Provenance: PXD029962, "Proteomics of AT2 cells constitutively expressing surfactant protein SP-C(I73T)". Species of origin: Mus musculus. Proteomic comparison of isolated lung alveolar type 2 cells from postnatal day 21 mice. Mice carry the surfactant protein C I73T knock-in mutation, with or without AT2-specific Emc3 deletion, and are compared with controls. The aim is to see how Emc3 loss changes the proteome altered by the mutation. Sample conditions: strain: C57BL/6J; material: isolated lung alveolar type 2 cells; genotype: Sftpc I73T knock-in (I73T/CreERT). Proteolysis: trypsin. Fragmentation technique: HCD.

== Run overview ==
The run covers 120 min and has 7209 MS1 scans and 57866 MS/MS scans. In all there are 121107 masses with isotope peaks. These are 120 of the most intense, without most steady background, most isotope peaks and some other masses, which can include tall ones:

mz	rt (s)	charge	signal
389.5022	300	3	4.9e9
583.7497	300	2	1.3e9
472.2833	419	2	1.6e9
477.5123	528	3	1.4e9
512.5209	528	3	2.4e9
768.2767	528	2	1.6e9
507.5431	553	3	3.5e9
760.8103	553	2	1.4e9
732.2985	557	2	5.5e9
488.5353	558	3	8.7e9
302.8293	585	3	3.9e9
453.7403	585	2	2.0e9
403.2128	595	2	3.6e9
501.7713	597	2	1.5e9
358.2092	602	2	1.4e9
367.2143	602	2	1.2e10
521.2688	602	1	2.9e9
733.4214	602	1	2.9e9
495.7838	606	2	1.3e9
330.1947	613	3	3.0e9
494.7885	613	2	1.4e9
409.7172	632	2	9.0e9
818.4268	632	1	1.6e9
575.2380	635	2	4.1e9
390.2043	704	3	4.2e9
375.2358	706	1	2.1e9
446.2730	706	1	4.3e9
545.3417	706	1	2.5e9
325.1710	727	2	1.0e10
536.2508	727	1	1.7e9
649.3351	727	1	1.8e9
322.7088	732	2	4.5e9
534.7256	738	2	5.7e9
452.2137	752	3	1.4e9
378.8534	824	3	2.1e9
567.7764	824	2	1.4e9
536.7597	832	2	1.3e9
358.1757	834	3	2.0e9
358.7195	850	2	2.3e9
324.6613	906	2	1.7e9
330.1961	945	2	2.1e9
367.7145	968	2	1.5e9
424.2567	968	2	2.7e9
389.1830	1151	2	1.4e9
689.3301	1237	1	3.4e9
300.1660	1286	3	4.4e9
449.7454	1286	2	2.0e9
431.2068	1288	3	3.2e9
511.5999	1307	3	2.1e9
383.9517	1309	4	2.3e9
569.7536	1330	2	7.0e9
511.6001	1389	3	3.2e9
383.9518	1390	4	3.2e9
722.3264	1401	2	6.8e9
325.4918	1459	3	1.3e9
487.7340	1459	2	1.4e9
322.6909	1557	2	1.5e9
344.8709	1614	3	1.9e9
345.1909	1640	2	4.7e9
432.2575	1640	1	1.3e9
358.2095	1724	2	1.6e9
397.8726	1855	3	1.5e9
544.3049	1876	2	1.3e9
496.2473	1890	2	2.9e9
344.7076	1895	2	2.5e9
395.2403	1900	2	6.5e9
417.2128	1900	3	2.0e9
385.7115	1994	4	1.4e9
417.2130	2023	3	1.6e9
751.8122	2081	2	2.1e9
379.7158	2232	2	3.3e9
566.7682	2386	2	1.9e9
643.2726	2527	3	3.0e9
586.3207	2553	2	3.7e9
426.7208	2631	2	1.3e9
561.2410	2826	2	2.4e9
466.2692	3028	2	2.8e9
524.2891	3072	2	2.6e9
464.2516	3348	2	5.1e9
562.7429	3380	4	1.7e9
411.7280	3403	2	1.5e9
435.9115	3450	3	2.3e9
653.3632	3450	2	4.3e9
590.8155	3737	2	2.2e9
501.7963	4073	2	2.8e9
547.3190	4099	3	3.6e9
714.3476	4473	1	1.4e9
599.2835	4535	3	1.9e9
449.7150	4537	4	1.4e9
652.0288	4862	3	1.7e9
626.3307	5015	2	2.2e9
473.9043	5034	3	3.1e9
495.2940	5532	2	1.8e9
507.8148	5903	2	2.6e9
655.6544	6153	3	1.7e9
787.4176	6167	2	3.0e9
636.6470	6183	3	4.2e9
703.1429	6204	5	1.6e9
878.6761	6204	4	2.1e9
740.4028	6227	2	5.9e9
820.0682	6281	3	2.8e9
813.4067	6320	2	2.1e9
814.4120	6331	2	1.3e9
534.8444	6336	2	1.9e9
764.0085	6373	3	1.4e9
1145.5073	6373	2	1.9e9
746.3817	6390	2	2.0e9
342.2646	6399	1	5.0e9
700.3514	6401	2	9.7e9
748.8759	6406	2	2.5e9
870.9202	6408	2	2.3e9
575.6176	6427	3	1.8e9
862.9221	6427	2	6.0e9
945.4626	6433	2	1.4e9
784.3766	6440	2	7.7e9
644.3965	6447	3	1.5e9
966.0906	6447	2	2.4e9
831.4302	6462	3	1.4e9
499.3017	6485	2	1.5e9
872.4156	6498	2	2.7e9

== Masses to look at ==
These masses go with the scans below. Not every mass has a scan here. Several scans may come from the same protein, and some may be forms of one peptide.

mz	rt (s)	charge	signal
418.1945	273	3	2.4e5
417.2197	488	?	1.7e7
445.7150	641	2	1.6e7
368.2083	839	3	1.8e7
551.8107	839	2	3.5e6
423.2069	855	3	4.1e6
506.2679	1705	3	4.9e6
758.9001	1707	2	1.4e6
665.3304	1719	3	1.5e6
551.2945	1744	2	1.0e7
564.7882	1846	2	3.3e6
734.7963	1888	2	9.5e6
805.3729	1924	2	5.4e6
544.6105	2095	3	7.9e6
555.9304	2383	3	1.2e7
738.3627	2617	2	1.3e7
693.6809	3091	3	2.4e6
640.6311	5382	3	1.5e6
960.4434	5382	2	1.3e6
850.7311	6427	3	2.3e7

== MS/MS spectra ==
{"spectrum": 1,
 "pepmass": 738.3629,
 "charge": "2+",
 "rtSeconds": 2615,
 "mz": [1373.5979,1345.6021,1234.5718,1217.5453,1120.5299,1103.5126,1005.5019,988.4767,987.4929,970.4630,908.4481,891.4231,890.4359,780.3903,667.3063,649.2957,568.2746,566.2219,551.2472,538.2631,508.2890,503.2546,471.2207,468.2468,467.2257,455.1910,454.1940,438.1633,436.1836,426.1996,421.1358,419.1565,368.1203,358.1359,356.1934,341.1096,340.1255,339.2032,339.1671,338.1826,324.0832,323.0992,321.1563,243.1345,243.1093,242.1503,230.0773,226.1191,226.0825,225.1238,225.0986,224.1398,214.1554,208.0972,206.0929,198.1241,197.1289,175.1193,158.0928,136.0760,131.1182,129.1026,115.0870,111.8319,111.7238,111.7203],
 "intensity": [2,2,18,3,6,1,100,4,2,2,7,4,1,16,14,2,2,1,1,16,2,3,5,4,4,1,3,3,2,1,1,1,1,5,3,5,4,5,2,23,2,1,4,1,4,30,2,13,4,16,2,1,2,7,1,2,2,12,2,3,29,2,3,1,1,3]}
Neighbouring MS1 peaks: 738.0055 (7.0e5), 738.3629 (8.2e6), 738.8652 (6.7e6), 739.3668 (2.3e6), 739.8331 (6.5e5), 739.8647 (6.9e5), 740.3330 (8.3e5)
Interpreted peaks: 175.12 y1 +R | 338.18 y2 +Y | 467.23 y3 +E | 538.26 y4 +A | 667.31 y5 +E | 780.39 y6 +L | 908.45 y7 +Q | 1005.50 y8 +P | 503.25 y8++ | 1120.53 y9 +D | 1234.57 y10 +N | 242.15 b2 +LQ | 356.19 b3 +N | 471.22 b4 +D | 568.27 b5 +P | 158.09 y1-NH3 | 321.16 y2-NH3 | 649.30 y5-H2O | 890.44 y7-H2O | 891.42 y7-NH3 | 987.49 y8-H2O | 988.48 y8-NH3 | 1103.51 y9-NH3 | 1217.55 y10-NH3 | 1345.60 y11-NH3 | 224.14 b2-H2O | 225.12 b2-NH3 | 339.17 b3-NH3 | 454.19 b4-NH3 | 551.25 b5-NH3 | 214.16 a2 | 198.12 internal PQ-CO | 226.12 internal PQ | 230.08 internal ND | 243.11 internal QN | 243.13 internal LE | 339.20 internal PQL | 358.14 internal QND | 455.19 internal QNDP | 468.25 internal PQLE | 136.08 Imm-Y
Shortlist:
* LQNDPQLEAEYR (99%)
Source protein: Periplakin (Ppl, Q9R269)

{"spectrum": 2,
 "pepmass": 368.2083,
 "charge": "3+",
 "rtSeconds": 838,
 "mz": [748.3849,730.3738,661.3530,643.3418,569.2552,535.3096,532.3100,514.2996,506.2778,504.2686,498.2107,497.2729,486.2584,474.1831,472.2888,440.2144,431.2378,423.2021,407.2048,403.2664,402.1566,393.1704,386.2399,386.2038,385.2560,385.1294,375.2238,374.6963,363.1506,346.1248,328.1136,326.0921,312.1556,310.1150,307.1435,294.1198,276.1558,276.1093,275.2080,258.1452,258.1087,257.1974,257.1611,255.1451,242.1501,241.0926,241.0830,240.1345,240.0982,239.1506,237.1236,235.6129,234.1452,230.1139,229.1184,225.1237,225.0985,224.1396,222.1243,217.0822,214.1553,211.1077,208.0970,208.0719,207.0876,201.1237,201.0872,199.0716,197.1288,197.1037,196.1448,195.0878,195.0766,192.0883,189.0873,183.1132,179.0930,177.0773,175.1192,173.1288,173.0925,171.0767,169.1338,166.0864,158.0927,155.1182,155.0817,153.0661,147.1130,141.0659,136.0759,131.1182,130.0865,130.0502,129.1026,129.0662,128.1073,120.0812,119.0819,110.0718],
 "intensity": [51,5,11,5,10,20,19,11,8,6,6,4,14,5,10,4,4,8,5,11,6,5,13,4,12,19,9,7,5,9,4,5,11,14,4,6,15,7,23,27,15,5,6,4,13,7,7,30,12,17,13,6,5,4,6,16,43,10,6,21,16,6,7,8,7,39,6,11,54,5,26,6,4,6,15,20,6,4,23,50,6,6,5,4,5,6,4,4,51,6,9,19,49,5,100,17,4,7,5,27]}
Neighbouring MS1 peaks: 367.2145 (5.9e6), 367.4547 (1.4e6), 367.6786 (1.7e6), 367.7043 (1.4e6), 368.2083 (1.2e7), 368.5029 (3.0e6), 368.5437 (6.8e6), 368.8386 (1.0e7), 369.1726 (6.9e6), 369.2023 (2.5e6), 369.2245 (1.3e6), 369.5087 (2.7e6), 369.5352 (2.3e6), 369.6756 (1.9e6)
Interpreted peaks: 147.11 y1 +K | 275.21 y2 +K | 403.27 y3 +Q | 532.31 y4 +E | 661.35 y5 +E | 748.38 y6 +S | 374.70 y6++ | 431.24 y7++ +L | 242.15 b2 +IQ | 129.10 y1-H2O | 130.09 y1-NH3 | 257.20 y2-H2O | 385.26 y3-H2O | 386.24 y3-NH3 | 514.30 y4-H2O | 258.15 y4-NH3++ | 643.34 y5-H2O | 730.37 y6-H2O | 486.26 y8-H2O++ | 224.14 b2-H2O | 225.12 b2-NH3 | 214.16 a2 | 328.11 internal SEE-H2O | 346.12 internal SEE | 386.20 internal EQK | 474.18 internal SEEQ
Shortlist:
* IQLSEEQKK (99%)
Source protein: Periplakin (Ppl, Q9R269)

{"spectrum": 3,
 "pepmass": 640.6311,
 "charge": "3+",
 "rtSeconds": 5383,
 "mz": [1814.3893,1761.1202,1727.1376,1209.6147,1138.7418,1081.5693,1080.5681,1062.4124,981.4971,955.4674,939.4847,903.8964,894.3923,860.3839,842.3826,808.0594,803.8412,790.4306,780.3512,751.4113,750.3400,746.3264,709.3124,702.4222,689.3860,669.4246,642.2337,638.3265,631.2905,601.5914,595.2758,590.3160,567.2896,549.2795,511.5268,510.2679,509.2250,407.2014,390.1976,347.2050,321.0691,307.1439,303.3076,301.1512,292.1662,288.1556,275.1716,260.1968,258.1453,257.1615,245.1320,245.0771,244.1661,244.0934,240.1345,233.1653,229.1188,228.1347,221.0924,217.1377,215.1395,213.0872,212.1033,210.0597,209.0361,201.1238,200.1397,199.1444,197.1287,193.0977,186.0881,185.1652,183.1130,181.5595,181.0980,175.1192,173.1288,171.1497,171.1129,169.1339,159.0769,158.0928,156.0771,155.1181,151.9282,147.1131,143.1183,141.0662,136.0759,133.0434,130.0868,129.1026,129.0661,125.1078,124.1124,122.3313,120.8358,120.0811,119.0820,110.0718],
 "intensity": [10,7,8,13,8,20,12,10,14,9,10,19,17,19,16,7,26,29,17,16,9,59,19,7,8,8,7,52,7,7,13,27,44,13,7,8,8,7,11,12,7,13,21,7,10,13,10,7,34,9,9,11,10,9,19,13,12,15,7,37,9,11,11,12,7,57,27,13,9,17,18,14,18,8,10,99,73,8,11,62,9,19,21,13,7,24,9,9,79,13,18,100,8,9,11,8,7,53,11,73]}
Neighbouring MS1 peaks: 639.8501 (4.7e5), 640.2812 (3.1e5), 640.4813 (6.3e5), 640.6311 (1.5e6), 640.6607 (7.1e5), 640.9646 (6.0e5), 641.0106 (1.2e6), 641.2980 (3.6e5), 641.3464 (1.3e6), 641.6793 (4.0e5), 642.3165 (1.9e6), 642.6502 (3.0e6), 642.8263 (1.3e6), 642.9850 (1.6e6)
Interpreted peaks: 175.12 y1 +R | 549.28 y4 +C[+57.0215]TL | 709.31 y5 +C[+57.0215] | 780.35 y6 +A | 894.39 y7 +N | 803.84 y13++ | 860.38 y14++ +L | 903.90 y15++ +S | 201.12 b2 +LS | 750.34 b7 | 158.09 y1-NH3 | 183.11 b2-H2O | 173.13 a2 | 133.04 Imm-C(cam) | 136.08 Imm-Y
Shortlist:
* LSLDGQNIYNAC[+57.0215]C[+57.0215]TLR + a sodium ion in place of a proton (+21.982 Da) (site open) (90%)
Source protein: Polypyrimidine tract-binding protein 1 (Ptbp1, P17225)

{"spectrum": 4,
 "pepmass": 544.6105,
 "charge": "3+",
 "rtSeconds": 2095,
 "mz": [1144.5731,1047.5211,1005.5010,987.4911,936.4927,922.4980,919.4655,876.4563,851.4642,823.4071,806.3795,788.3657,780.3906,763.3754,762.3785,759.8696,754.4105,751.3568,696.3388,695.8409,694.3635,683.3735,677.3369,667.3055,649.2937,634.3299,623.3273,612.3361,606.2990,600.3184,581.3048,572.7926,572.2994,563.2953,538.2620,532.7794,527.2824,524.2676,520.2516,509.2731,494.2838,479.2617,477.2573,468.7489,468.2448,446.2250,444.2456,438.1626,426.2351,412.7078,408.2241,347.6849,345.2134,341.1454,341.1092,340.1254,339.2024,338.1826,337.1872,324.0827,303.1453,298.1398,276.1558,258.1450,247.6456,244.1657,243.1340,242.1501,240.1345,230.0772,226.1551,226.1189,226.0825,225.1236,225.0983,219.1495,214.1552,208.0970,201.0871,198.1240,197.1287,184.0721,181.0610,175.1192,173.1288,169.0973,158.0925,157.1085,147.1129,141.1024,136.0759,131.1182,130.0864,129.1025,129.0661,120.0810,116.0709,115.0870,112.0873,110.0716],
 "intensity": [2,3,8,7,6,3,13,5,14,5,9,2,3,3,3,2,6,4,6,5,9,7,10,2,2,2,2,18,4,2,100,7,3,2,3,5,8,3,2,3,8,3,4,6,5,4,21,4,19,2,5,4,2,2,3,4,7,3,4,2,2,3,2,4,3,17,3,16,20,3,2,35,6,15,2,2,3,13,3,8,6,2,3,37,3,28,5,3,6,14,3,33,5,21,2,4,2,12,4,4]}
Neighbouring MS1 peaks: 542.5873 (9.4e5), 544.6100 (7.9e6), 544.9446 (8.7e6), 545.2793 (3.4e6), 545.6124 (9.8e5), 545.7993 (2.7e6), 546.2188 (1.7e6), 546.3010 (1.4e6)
Compared with scan 1, the neutral mass is about 156.10 Da heavier. The peaks in common include that scan's b2 and y1. Moved by the same mass: scan 1's y2 to 494.28 (y3 here), y3 to 623.33 (y4 here), y4 to 694.36 (y5 here), y5 to 823.41 (y6 here), y6 to 936.49 (y7 here).
Interpreted peaks: 175.12 y1 +R | 494.28 y3 +YR | 247.65 y3++ | 623.33 y4 +E | 694.36 y5 +A | 347.68 y5++ | 823.41 y6 +E | 936.49 y7 +L | 468.75 y7++ | 532.78 y8++ +Q | 581.30 y9++ +P | 695.84 y11++ +ND | 759.87 y12++ +Q | 242.15 b2 +LQ | 696.34 b6 | 157.11 y1-H2O | 158.09 y1-NH3 | 477.26 y3-NH3 | 606.30 y4-NH3 | 677.34 y5-NH3 | 806.38 y6-NH3 | 919.47 y7-NH3 | 1047.52 y8-NH3 | 524.27 y8-NH3++ | 1144.57 y9-NH3 | 572.30 y9-H2O++ | 572.79 y9-NH3++ | 751.36 y12-NH3++ | 225.12 b2-NH3 | 338.18 b3-H2O | 214.16 a2 | 339.20 internal PQL | 341.15 internal DPQ | 468.24 internal PQLE | 520.25 internal AEYR | 112.09 Imm-R-NH3 | 136.08 Imm-Y
Shortlist:
* LQNDPQLEAEYRR (99%)
Source protein: Periplakin (Ppl, Q9R269)

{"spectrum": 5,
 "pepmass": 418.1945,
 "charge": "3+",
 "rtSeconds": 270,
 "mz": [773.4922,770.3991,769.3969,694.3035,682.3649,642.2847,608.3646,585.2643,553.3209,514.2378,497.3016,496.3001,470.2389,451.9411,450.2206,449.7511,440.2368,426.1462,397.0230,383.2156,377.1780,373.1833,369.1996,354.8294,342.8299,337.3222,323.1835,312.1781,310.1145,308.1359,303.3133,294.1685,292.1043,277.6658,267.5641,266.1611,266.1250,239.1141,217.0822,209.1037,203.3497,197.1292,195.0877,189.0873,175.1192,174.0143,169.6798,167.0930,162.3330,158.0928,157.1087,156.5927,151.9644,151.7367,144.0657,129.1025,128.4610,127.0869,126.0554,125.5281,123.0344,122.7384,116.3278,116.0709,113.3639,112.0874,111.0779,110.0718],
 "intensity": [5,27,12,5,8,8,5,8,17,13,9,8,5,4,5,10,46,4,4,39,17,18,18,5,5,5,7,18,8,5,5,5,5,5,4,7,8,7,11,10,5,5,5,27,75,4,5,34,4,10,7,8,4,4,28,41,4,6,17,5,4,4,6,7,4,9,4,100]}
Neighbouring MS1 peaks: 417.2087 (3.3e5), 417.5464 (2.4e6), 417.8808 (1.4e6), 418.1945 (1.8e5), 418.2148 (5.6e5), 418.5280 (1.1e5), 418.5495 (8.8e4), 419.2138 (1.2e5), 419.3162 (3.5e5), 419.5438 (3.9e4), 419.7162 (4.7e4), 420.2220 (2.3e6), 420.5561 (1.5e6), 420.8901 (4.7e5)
Interpreted peaks: 175.12 y1 +R | 377.18 y3 +SD | 514.24 y4 +H | 373.18 b3 +RTD | 470.24 b4 +P | 585.26 b5 +D | 642.28 b6 +G | 157.11 y1-H2O | 158.09 y1-NH3 | 110.07 Imm-H | 112.09 Imm-R-NH3
Shortlist:
* RTDPDGPHSDR (99%)
Source protein: Dipeptidyl peptidase 8 (Dpp8, Q80YA7)

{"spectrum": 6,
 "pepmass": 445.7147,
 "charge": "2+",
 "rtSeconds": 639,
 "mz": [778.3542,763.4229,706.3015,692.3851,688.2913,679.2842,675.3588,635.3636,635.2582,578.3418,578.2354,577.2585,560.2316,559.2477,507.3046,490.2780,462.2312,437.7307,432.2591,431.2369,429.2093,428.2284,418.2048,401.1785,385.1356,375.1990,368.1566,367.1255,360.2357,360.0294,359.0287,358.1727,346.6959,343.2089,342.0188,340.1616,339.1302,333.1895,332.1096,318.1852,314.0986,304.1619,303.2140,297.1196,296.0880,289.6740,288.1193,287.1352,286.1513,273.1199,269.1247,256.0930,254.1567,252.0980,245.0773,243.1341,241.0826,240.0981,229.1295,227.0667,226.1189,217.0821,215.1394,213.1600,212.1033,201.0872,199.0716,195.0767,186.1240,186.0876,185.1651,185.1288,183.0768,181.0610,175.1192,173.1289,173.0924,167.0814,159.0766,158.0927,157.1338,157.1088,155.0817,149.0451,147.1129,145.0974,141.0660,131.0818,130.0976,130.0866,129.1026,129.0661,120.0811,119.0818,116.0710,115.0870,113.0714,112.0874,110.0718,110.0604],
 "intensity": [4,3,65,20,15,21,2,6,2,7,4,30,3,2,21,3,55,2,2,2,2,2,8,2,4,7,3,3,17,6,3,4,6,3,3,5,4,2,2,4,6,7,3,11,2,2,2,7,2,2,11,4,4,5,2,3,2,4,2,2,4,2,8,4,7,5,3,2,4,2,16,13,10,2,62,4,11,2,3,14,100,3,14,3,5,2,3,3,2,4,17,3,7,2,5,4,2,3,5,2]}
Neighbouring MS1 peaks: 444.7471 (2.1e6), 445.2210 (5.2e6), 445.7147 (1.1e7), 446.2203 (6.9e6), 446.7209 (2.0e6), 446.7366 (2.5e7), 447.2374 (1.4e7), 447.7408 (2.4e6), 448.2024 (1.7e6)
Interpreted peaks: 175.12 y1 +R | 304.16 y2 +E | 375.20 y3 +A | 462.23 y4 +S | 577.26 y5 +D | 706.30 y6 +E | 185.13 b2 +AI | 157.11 y1-H2O | 158.09 y1-NH3 | 286.15 y2-H2O | 287.14 y2-NH3 | 358.17 y3-NH3 | 559.25 y5-H2O | 560.23 y5-NH3 | 688.29 y6-H2O | 157.13 a2 | 131.08 internal SA-CO | 141.07 internal SA-H2O | 159.08 internal SA | 173.09 internal AE-CO | 183.08 internal AE-H2O | 201.09 internal AE | 215.14 internal IE-CO | 217.08 internal ED-CO | 227.07 internal ED-H2O | 243.13 internal IE | 245.08 internal ED | 288.12 internal SAE | 314.10 internal EDS-H2O | 332.11 internal EDS | 112.09 Imm-R-NH3
Shortlist:
* AIEDSAER (99%)
Source protein: Periplakin (Ppl, Q9R269)

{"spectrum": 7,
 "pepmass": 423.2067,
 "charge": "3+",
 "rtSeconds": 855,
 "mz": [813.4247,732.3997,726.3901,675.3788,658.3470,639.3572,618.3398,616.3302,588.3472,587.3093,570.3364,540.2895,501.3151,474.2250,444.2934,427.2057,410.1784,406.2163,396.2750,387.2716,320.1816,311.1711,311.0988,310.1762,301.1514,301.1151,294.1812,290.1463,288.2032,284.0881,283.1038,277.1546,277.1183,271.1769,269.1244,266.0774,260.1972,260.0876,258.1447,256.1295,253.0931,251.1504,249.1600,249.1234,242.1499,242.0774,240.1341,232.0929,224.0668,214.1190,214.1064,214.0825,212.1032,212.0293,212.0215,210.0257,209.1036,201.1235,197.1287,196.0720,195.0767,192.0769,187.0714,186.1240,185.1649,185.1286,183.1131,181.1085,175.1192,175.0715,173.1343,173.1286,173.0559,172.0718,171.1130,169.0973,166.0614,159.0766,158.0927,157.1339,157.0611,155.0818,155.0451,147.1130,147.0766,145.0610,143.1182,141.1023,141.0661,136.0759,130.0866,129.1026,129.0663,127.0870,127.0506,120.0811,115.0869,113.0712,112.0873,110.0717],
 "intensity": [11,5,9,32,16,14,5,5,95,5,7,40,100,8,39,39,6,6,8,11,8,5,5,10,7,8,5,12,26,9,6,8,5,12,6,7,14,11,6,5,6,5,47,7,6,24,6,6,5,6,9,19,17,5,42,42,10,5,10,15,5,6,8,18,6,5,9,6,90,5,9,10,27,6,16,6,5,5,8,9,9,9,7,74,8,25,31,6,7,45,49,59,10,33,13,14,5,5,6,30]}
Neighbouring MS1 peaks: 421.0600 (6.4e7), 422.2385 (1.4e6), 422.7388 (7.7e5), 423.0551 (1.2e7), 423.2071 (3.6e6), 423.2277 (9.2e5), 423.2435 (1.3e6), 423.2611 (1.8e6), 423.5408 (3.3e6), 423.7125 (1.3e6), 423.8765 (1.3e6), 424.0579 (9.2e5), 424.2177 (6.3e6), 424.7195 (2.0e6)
Interpreted peaks: 175.12 y1 +R | 290.15 y2 +D | 427.21 y3 +H | 214.11 y3++ | 540.29 y4 +I | 639.36 y5 +V | 320.18 y5++ | 726.39 y6 +S | 813.42 y7 +S | 155.08 b2 +GP | 269.12 b3 +N | 158.09 y1-NH3 | 410.18 y3-NH3 | 127.09 a2 | 283.10 internal NGE-H2O | 301.12 internal NGE | 110.07 Imm-H | 112.09 Imm-R-NH3
Shortlist:
* GPNGESSVIHDR (99%)
Source protein: Periplakin (Ppl, Q9R269)

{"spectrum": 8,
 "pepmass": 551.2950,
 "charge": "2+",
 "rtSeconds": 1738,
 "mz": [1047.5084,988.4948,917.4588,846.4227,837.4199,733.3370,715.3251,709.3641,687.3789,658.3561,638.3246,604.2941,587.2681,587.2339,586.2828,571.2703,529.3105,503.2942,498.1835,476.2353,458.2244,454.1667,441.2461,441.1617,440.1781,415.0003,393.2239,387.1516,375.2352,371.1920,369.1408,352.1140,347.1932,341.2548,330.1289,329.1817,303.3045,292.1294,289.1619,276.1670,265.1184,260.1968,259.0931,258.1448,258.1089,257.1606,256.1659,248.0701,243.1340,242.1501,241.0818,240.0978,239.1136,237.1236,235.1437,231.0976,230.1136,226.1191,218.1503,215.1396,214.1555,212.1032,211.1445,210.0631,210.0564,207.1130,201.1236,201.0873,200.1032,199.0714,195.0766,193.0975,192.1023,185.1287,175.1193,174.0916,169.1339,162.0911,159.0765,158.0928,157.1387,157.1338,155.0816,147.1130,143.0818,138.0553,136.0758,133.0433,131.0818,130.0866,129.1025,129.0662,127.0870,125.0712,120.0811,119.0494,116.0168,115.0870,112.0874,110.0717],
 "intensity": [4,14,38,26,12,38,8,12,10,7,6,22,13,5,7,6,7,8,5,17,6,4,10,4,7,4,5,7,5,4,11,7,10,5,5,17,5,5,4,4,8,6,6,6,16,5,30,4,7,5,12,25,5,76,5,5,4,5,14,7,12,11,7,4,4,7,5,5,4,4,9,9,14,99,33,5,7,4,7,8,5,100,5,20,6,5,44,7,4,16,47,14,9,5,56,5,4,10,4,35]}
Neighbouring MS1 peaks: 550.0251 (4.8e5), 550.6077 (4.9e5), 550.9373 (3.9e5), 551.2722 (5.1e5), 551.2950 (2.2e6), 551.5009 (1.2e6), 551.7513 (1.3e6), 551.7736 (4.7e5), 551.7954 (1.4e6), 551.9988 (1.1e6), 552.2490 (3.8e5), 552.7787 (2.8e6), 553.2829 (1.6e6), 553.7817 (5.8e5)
Interpreted peaks: 147.11 y1 +K | 218.15 y2 +A | 347.19 y3 +E | 476.24 y4 +E | 604.29 y5 +Q | 733.34 y6 +E | 846.42 y7 +L | 917.46 y8 +A | 988.49 y9 +A | 185.13 b2 +LA | 256.17 b3 +A | 129.10 y1-H2O | 130.09 y1-NH3 | 201.12 y2-NH3 | 329.18 y3-H2O | 458.22 y4-H2O | 586.28 y5-H2O | 587.27 y5-NH3 | 715.33 y6-H2O | 157.13 a2 | 330.13 internal EEA | 369.14 internal EQE-H2O | 371.19 internal LEQ | 387.15 internal EQE
Shortlist:
* LAALEQEEAK (99%)
Source protein: Periplakin (Ppl, Q9R269)

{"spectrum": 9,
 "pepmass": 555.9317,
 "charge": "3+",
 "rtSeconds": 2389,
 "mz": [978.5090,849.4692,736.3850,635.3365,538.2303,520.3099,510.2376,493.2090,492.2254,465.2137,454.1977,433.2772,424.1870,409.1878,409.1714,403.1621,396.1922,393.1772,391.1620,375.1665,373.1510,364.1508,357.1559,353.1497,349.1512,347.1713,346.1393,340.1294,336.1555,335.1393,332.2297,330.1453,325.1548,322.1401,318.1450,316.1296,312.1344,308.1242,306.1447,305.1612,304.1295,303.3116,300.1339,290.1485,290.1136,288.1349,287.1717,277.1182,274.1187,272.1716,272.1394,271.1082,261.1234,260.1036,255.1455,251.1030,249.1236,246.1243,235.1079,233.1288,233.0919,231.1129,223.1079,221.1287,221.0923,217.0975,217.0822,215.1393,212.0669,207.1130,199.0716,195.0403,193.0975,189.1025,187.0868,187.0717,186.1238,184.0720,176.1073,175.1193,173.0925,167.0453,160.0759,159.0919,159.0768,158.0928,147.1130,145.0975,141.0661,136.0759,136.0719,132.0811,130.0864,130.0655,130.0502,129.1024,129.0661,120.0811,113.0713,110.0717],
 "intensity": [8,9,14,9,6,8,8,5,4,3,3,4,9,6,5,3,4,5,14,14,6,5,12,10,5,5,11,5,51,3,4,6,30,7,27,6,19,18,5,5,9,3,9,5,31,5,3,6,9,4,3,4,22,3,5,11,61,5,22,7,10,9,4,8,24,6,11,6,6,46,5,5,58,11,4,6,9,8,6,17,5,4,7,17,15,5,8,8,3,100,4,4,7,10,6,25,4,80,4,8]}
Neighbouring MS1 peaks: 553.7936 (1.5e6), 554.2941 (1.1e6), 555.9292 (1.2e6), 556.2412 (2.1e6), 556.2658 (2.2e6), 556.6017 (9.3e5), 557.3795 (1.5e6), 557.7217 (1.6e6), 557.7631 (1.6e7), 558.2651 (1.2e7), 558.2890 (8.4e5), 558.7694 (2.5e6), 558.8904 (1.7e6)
Interpreted peaks: 147.11 y1 +K | 332.23 y3 +GK | 433.28 y4 +T | 520.31 y5 +S | 635.34 y6 +D | 736.39 y7 +T | 849.47 y8 +L | 978.51 y9 +E | 129.10 y1-H2O | 130.09 y1-NH3 | 212.07 b2-NH3 | 159.09 Imm-W
Shortlist:
* NNGESWELTDSTGKK (90%)
Source protein: Periplakin (Ppl, Q9R269)

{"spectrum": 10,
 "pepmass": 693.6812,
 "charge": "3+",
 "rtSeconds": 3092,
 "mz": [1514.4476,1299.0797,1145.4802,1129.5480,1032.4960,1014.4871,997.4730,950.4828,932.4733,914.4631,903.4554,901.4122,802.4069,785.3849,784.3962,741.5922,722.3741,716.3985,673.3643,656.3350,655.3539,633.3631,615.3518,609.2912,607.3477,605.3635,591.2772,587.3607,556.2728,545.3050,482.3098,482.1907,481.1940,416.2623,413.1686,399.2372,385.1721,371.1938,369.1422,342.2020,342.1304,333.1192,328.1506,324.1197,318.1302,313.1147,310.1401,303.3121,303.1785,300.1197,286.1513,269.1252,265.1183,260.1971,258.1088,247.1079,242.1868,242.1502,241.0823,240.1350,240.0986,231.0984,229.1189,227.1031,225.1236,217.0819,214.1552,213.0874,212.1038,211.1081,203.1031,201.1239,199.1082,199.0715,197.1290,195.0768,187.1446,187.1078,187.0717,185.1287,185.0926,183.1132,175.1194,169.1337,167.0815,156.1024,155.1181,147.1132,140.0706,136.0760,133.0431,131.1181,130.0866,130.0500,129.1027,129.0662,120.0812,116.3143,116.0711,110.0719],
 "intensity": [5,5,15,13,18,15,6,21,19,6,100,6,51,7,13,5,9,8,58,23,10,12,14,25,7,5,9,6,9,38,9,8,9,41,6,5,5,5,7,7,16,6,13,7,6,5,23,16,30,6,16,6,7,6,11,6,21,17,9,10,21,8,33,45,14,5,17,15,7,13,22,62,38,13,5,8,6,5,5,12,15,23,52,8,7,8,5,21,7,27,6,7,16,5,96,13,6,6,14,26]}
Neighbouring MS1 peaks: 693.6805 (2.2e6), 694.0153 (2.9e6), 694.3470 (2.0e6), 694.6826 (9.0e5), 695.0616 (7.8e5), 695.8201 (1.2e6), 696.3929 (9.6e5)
Interpreted peaks: 175.12 y1 +R | 303.18 y2 +Q | 416.26 y3 +L | 545.31 y4 +E | 673.36 y5 +Q | 802.41 y6 +E | 903.46 y7 +T | 1032.50 y8 +E | 1129.55 y9 +P | 229.12 b2 +EV | 342.20 b3 +I | 633.36 b5 +KY | 950.48 b8 +TTD | 286.15 y2-NH3 | 399.24 y3-NH3 | 655.35 y5-H2O | 656.34 y5-NH3 | 784.40 y6-H2O | 785.38 y6-NH3 | 1014.49 y8-H2O | 556.27 y9-H2O++ | 211.11 b2-H2O | 615.35 b5-H2O | 716.40 b6-H2O | 932.47 b8-H2O | 201.12 a2 | 605.36 a5 | 185.09 internal DP-CO | 199.07 internal TD-H2O | 199.11 internal PE-CO | 203.10 internal TT | 213.09 internal DP | 214.16 internal LQ-CO | 217.08 internal TD | 227.10 internal PE | 231.10 internal ET | 240.10 internal EQ-H2O | 242.15 internal LQ | 242.19 internal IK | 247.11 internal YT-H2O | 258.11 internal EQ | 265.12 internal YT | 300.12 internal TTD-H2O | 310.14 internal PET-H2O | 318.13 internal TTD | 324.12 internal DPE-H2O | 328.15 internal PET | 342.13 internal DPE | 371.19 internal QEL | 481.19 internal YTTD | 136.08 Imm-Y
Shortlist:
* EVIKYTTDPETEQELQR (99%)
Source protein: Periplakin (Ppl, Q9R269)

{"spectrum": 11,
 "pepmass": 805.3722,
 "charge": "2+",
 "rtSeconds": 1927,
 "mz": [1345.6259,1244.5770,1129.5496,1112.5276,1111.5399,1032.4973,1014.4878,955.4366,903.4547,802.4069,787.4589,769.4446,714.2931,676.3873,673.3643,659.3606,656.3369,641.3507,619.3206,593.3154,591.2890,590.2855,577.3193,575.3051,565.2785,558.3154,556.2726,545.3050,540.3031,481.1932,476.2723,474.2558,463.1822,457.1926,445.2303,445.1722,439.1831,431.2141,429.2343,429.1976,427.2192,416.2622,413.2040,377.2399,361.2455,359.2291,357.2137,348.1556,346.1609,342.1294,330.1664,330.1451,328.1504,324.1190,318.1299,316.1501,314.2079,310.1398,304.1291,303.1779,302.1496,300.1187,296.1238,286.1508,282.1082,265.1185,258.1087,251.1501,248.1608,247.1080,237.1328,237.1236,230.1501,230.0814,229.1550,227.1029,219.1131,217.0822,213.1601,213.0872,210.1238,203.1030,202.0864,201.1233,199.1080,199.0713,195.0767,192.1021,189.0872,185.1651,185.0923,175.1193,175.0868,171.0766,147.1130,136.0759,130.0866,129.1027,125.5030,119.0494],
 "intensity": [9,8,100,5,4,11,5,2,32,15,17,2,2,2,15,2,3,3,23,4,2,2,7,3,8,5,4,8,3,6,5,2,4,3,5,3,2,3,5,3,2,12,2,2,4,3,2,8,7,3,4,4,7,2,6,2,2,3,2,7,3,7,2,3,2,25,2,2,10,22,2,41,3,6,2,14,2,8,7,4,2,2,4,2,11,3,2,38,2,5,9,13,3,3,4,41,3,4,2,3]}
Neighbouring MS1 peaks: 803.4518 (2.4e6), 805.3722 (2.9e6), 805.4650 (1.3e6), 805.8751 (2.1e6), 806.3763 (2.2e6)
Compared with scan 10, this peptide measures about 469.29 Da lighter. Shared peaks include scan 10's y2, y3, y4, y5, y6, y7, y8 and y9. Moved by the same mass: scan 10's b8 to 481.19 (b4 here).
Interpreted peaks: 175.12 y1 +R | 303.18 y2 +Q | 416.26 y3 +L | 545.31 y4 +E | 673.36 y5 +Q | 802.41 y6 +E | 903.45 y7 +T | 1032.50 y8 +E | 1129.55 y9 +P | 565.28 y9++ | 1244.58 y10 +D | 1345.63 y11 +T | 265.12 b2 +YT | 481.19 b4 +TD | 286.15 y2-NH3 | 656.34 y5-NH3 | 1014.49 y8-H2O | 1111.54 y9-H2O | 1112.53 y9-NH3 | 556.27 y9-H2O++ | 247.11 b2-H2O | 348.16 b3-H2O | 463.18 b4-H2O | 237.12 a2 | 185.09 internal DP-CO | 189.09 internal TD-CO | 199.07 internal TD-H2O | 199.11 internal PE-CO | 203.10 internal TT | 213.09 internal DP | 217.08 internal TD | 227.10 internal PE | 258.11 internal EQ | 300.12 internal TTD-H2O | 310.14 internal PET-H2O | 318.13 internal TTD | 324.12 internal DPE-H2O | 328.15 internal PET | 342.13 internal DPE | 457.19 internal PETE | 714.29 internal PETEQE | 136.08 Imm-Y
Shortlist:
* YTTDPETEQELQR (99%)
Source protein: Periplakin (Ppl, Q9R269)

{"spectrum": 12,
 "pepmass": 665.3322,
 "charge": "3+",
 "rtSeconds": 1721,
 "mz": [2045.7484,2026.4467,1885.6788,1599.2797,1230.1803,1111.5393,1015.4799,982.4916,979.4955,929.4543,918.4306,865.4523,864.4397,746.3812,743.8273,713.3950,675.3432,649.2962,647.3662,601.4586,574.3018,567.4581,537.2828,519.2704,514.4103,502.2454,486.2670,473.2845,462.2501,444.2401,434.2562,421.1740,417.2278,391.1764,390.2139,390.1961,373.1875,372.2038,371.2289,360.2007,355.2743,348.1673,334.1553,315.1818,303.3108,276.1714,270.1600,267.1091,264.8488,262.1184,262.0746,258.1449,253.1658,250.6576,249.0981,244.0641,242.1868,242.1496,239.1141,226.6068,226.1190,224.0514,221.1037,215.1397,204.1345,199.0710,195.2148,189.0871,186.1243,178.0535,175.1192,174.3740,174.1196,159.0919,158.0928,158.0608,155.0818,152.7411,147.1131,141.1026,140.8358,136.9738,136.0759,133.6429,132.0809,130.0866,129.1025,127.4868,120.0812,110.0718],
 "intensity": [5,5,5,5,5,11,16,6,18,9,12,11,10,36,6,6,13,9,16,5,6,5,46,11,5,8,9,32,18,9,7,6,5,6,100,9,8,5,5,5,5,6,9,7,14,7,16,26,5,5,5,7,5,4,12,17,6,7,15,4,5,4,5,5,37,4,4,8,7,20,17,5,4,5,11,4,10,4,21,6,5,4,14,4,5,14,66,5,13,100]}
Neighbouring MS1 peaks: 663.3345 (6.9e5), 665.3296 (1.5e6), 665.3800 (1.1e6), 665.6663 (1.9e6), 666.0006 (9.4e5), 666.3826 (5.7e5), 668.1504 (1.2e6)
Interpreted peaks: 175.12 y1 +R | 360.20 y3 +QG | 473.28 y4 +L | 675.34 y6 +SD | 746.38 y7 +A | 918.43 y9 +GD | 1015.48 y10 +P | 864.44 y16++ | 267.11 b2 +HE | 865.45 b7 | 979.50 b8 +N | 158.09 y1-NH3 | 249.10 b2-H2O | 348.17 b3-H2O | 239.11 a2 | 110.07 Imm-H
Shortlist:
* HEVLRTENPGDASDLQGR (99%)
Source protein: Periplakin (Ppl, Q9R269)

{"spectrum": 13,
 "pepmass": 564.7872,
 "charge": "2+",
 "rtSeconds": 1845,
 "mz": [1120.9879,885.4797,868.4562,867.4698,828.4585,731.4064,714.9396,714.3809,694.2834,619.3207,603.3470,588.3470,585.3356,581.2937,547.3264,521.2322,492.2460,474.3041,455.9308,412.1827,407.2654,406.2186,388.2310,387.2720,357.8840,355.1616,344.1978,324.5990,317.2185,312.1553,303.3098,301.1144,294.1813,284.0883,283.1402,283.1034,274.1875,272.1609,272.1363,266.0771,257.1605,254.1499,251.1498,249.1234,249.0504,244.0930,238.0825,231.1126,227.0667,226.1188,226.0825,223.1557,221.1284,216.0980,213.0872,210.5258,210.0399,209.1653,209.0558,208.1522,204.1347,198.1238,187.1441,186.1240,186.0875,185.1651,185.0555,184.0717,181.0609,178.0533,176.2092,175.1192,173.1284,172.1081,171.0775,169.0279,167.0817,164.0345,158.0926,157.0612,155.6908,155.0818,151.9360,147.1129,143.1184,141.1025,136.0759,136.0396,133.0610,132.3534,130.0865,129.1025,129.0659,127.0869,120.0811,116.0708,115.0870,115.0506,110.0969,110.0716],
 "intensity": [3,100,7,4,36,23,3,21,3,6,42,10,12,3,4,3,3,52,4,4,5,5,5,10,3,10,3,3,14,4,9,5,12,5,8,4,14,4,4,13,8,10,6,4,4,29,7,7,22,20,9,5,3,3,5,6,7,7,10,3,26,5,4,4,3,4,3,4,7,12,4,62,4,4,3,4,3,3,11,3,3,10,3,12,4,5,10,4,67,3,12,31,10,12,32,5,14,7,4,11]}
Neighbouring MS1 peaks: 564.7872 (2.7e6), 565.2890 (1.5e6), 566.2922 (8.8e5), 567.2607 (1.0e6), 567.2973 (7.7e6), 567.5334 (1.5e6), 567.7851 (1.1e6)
Interpreted peaks: 175.12 y1 +R | 274.19 y2 +V | 387.27 y3 +L | 474.30 y4 +S | 603.35 y5 +E | 731.41 y6 +Q | 828.46 y7 +P | 885.48 y8 +G | 244.09 b2 +DQ | 301.11 b3 +G | 158.09 y1-NH3 | 257.16 y2-NH3 | 585.34 y5-H2O | 714.38 y6-NH3 | 406.22 y7-NH3++ | 867.47 y8-H2O | 868.46 y8-NH3 | 226.08 b2-H2O | 227.07 b2-NH3 | 283.10 b3-H2O | 284.09 b3-NH3 | 216.10 a2 | 127.09 internal GP-CO | 155.08 internal GP | 186.09 internal QG | 198.12 internal PQ-CO | 226.12 internal PQ | 283.14 internal QGP | 355.16 internal PQE | 412.18 internal GPQE
Shortlist:
* DQGPQESLVR (99%)
Source protein: Periplakin (Ppl, Q9R269)

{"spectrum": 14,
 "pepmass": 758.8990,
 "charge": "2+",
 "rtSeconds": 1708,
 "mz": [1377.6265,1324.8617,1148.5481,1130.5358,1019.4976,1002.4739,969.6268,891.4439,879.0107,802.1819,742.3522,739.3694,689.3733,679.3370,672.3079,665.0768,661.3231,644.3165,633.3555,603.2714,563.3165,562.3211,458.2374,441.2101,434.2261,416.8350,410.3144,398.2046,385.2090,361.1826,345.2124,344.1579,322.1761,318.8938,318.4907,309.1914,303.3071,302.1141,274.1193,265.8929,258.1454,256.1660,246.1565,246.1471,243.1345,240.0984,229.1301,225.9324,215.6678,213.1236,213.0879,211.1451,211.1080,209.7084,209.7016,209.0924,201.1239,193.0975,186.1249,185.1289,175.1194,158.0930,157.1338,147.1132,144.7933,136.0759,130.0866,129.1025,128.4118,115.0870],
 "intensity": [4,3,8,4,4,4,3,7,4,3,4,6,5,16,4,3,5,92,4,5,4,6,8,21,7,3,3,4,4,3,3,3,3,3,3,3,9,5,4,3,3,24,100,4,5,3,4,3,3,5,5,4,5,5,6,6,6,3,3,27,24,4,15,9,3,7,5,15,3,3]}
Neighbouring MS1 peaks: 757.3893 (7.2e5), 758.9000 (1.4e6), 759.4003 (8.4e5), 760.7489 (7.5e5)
Against scan 8, the neutral mass is about 415.21 Da heavier. The peaks in common include that scan's b2, b3 and y1. Moved by the same mass: scan 8's y2 to 633.36 (y6 here), y4 to 891.44 (y8 here), y5 to 1019.50 (y9 here), y6 to 1148.55 (y10 here).
Interpreted peaks: 147.11 y1 +K | 434.23 y4 +TGE | 562.32 y5 +K | 633.36 y6 +A | 891.44 y8 +EE | 1019.50 y9 +Q | 1148.55 y10 +E | 185.13 b2 +LA | 256.17 b3 +A | 129.10 y1-H2O | 130.09 y1-NH3 | 258.15 y2-H2O | 1002.47 y9-NH3 | 1130.54 y10-H2O | 157.13 a2 | 385.21 internal AALE
Shortlist:
* LAALEQEEAKTGEK (99%)
Source protein: Periplakin (Ppl, Q9R269)

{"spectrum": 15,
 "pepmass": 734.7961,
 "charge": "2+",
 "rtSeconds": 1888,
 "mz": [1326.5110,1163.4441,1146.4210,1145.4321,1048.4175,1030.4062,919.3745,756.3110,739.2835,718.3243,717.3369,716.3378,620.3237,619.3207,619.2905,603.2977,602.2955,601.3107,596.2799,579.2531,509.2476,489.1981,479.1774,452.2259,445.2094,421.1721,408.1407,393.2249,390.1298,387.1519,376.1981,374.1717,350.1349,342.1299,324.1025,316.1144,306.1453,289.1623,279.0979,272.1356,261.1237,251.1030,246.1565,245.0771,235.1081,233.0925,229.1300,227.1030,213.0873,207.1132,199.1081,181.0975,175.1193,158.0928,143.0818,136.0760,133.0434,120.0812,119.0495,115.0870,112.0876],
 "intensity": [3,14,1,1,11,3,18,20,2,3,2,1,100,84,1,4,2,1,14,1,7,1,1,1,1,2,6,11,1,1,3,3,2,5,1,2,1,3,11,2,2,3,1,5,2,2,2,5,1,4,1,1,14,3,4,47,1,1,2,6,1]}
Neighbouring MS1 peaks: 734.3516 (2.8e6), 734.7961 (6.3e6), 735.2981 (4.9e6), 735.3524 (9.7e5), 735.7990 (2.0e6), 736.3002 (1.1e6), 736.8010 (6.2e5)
Interpreted peaks: 175.12 y1 +R | 289.16 y2 +N | 452.23 y3 +Y | 509.25 y4 +G | 596.28 y5 +S | 756.31 y6 +C[+57.0215] | 919.37 y7 +Y | 1048.42 y8 +E | 1163.44 y9 +D | 1326.51 y10 +Y | 143.08 b2 +AA | 306.15 b3 +Y | 421.17 b4 +D | 158.09 y1-NH3 | 272.14 y2-NH3 | 579.25 y5-NH3 | 739.28 y6-NH3 | 1030.41 y8-H2O | 1145.43 y9-H2O | 1146.42 y9-NH3 | 115.09 a2 | 350.13 internal AYD | 390.13 internal YDE-H2O | 408.14 internal YDE | 479.18 internal AYDE | 112.09 Imm-R-NH3 | 133.04 Imm-C(cam) | 136.08 Imm-Y
Shortlist:
* AAYDEYC[+57.0215]SGYNR (99%)
Source protein: Periplakin (Ppl, Q9R269)

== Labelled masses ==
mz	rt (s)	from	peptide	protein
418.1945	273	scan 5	RTDPDGPHSDR	Dpp8
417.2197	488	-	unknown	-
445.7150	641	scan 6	AIEDSAER	Ppl
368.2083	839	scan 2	IQLSEEQKK	Ppl
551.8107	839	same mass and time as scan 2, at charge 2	IQLSEEQKK	Ppl
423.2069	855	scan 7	GPNGESSVIHDR	Ppl
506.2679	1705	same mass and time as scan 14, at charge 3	LAALEQEEAKTGEK	Ppl
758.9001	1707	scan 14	LAALEQEEAKTGEK	Ppl
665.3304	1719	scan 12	HEVLRTENPGDASDLQGR	Ppl
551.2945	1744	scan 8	LAALEQEEAK	Ppl
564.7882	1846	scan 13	DQGPQESLVR	Ppl
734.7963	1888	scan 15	AAYDEYC[+57.0215]SGYNR	Ppl
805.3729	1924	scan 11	YTTDPETEQELQR	Ppl
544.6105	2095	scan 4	LQNDPQLEAEYRR	Ppl
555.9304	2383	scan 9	NNGESWELTDSTGKK	Ppl
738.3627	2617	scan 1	LQNDPQLEAEYR	Ppl
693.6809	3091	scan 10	EVIKYTTDPETEQELQR	Ppl
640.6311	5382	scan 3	LSLDGQNIYNAC[+57.0215]C[+57.0215]TLR, carrying a sodium ion in place of a proton (+21.982 Da) at an undetermined site	Ptbp1
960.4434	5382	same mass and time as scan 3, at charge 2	LSLDGQNIYNAC[+57.0215]C[+57.0215]TLR and a sodium ion in place of a proton (+21.982 Da), position not fixed by the fragments	Ptbp1
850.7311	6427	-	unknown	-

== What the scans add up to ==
- Scans 1, 2, 4, 6, 7, 8, 9, 10, 11, 12, 13, 14 and 15: 13 peptides of Periplakin (Ppl, Q9R269). These scans cover residues 426-440, 486-503, 536-543, 728-739, 923-932, 1058-1070, 1232-1248, 1311-1319, 1426-1439 and 1701-1712 of its 1755 residues.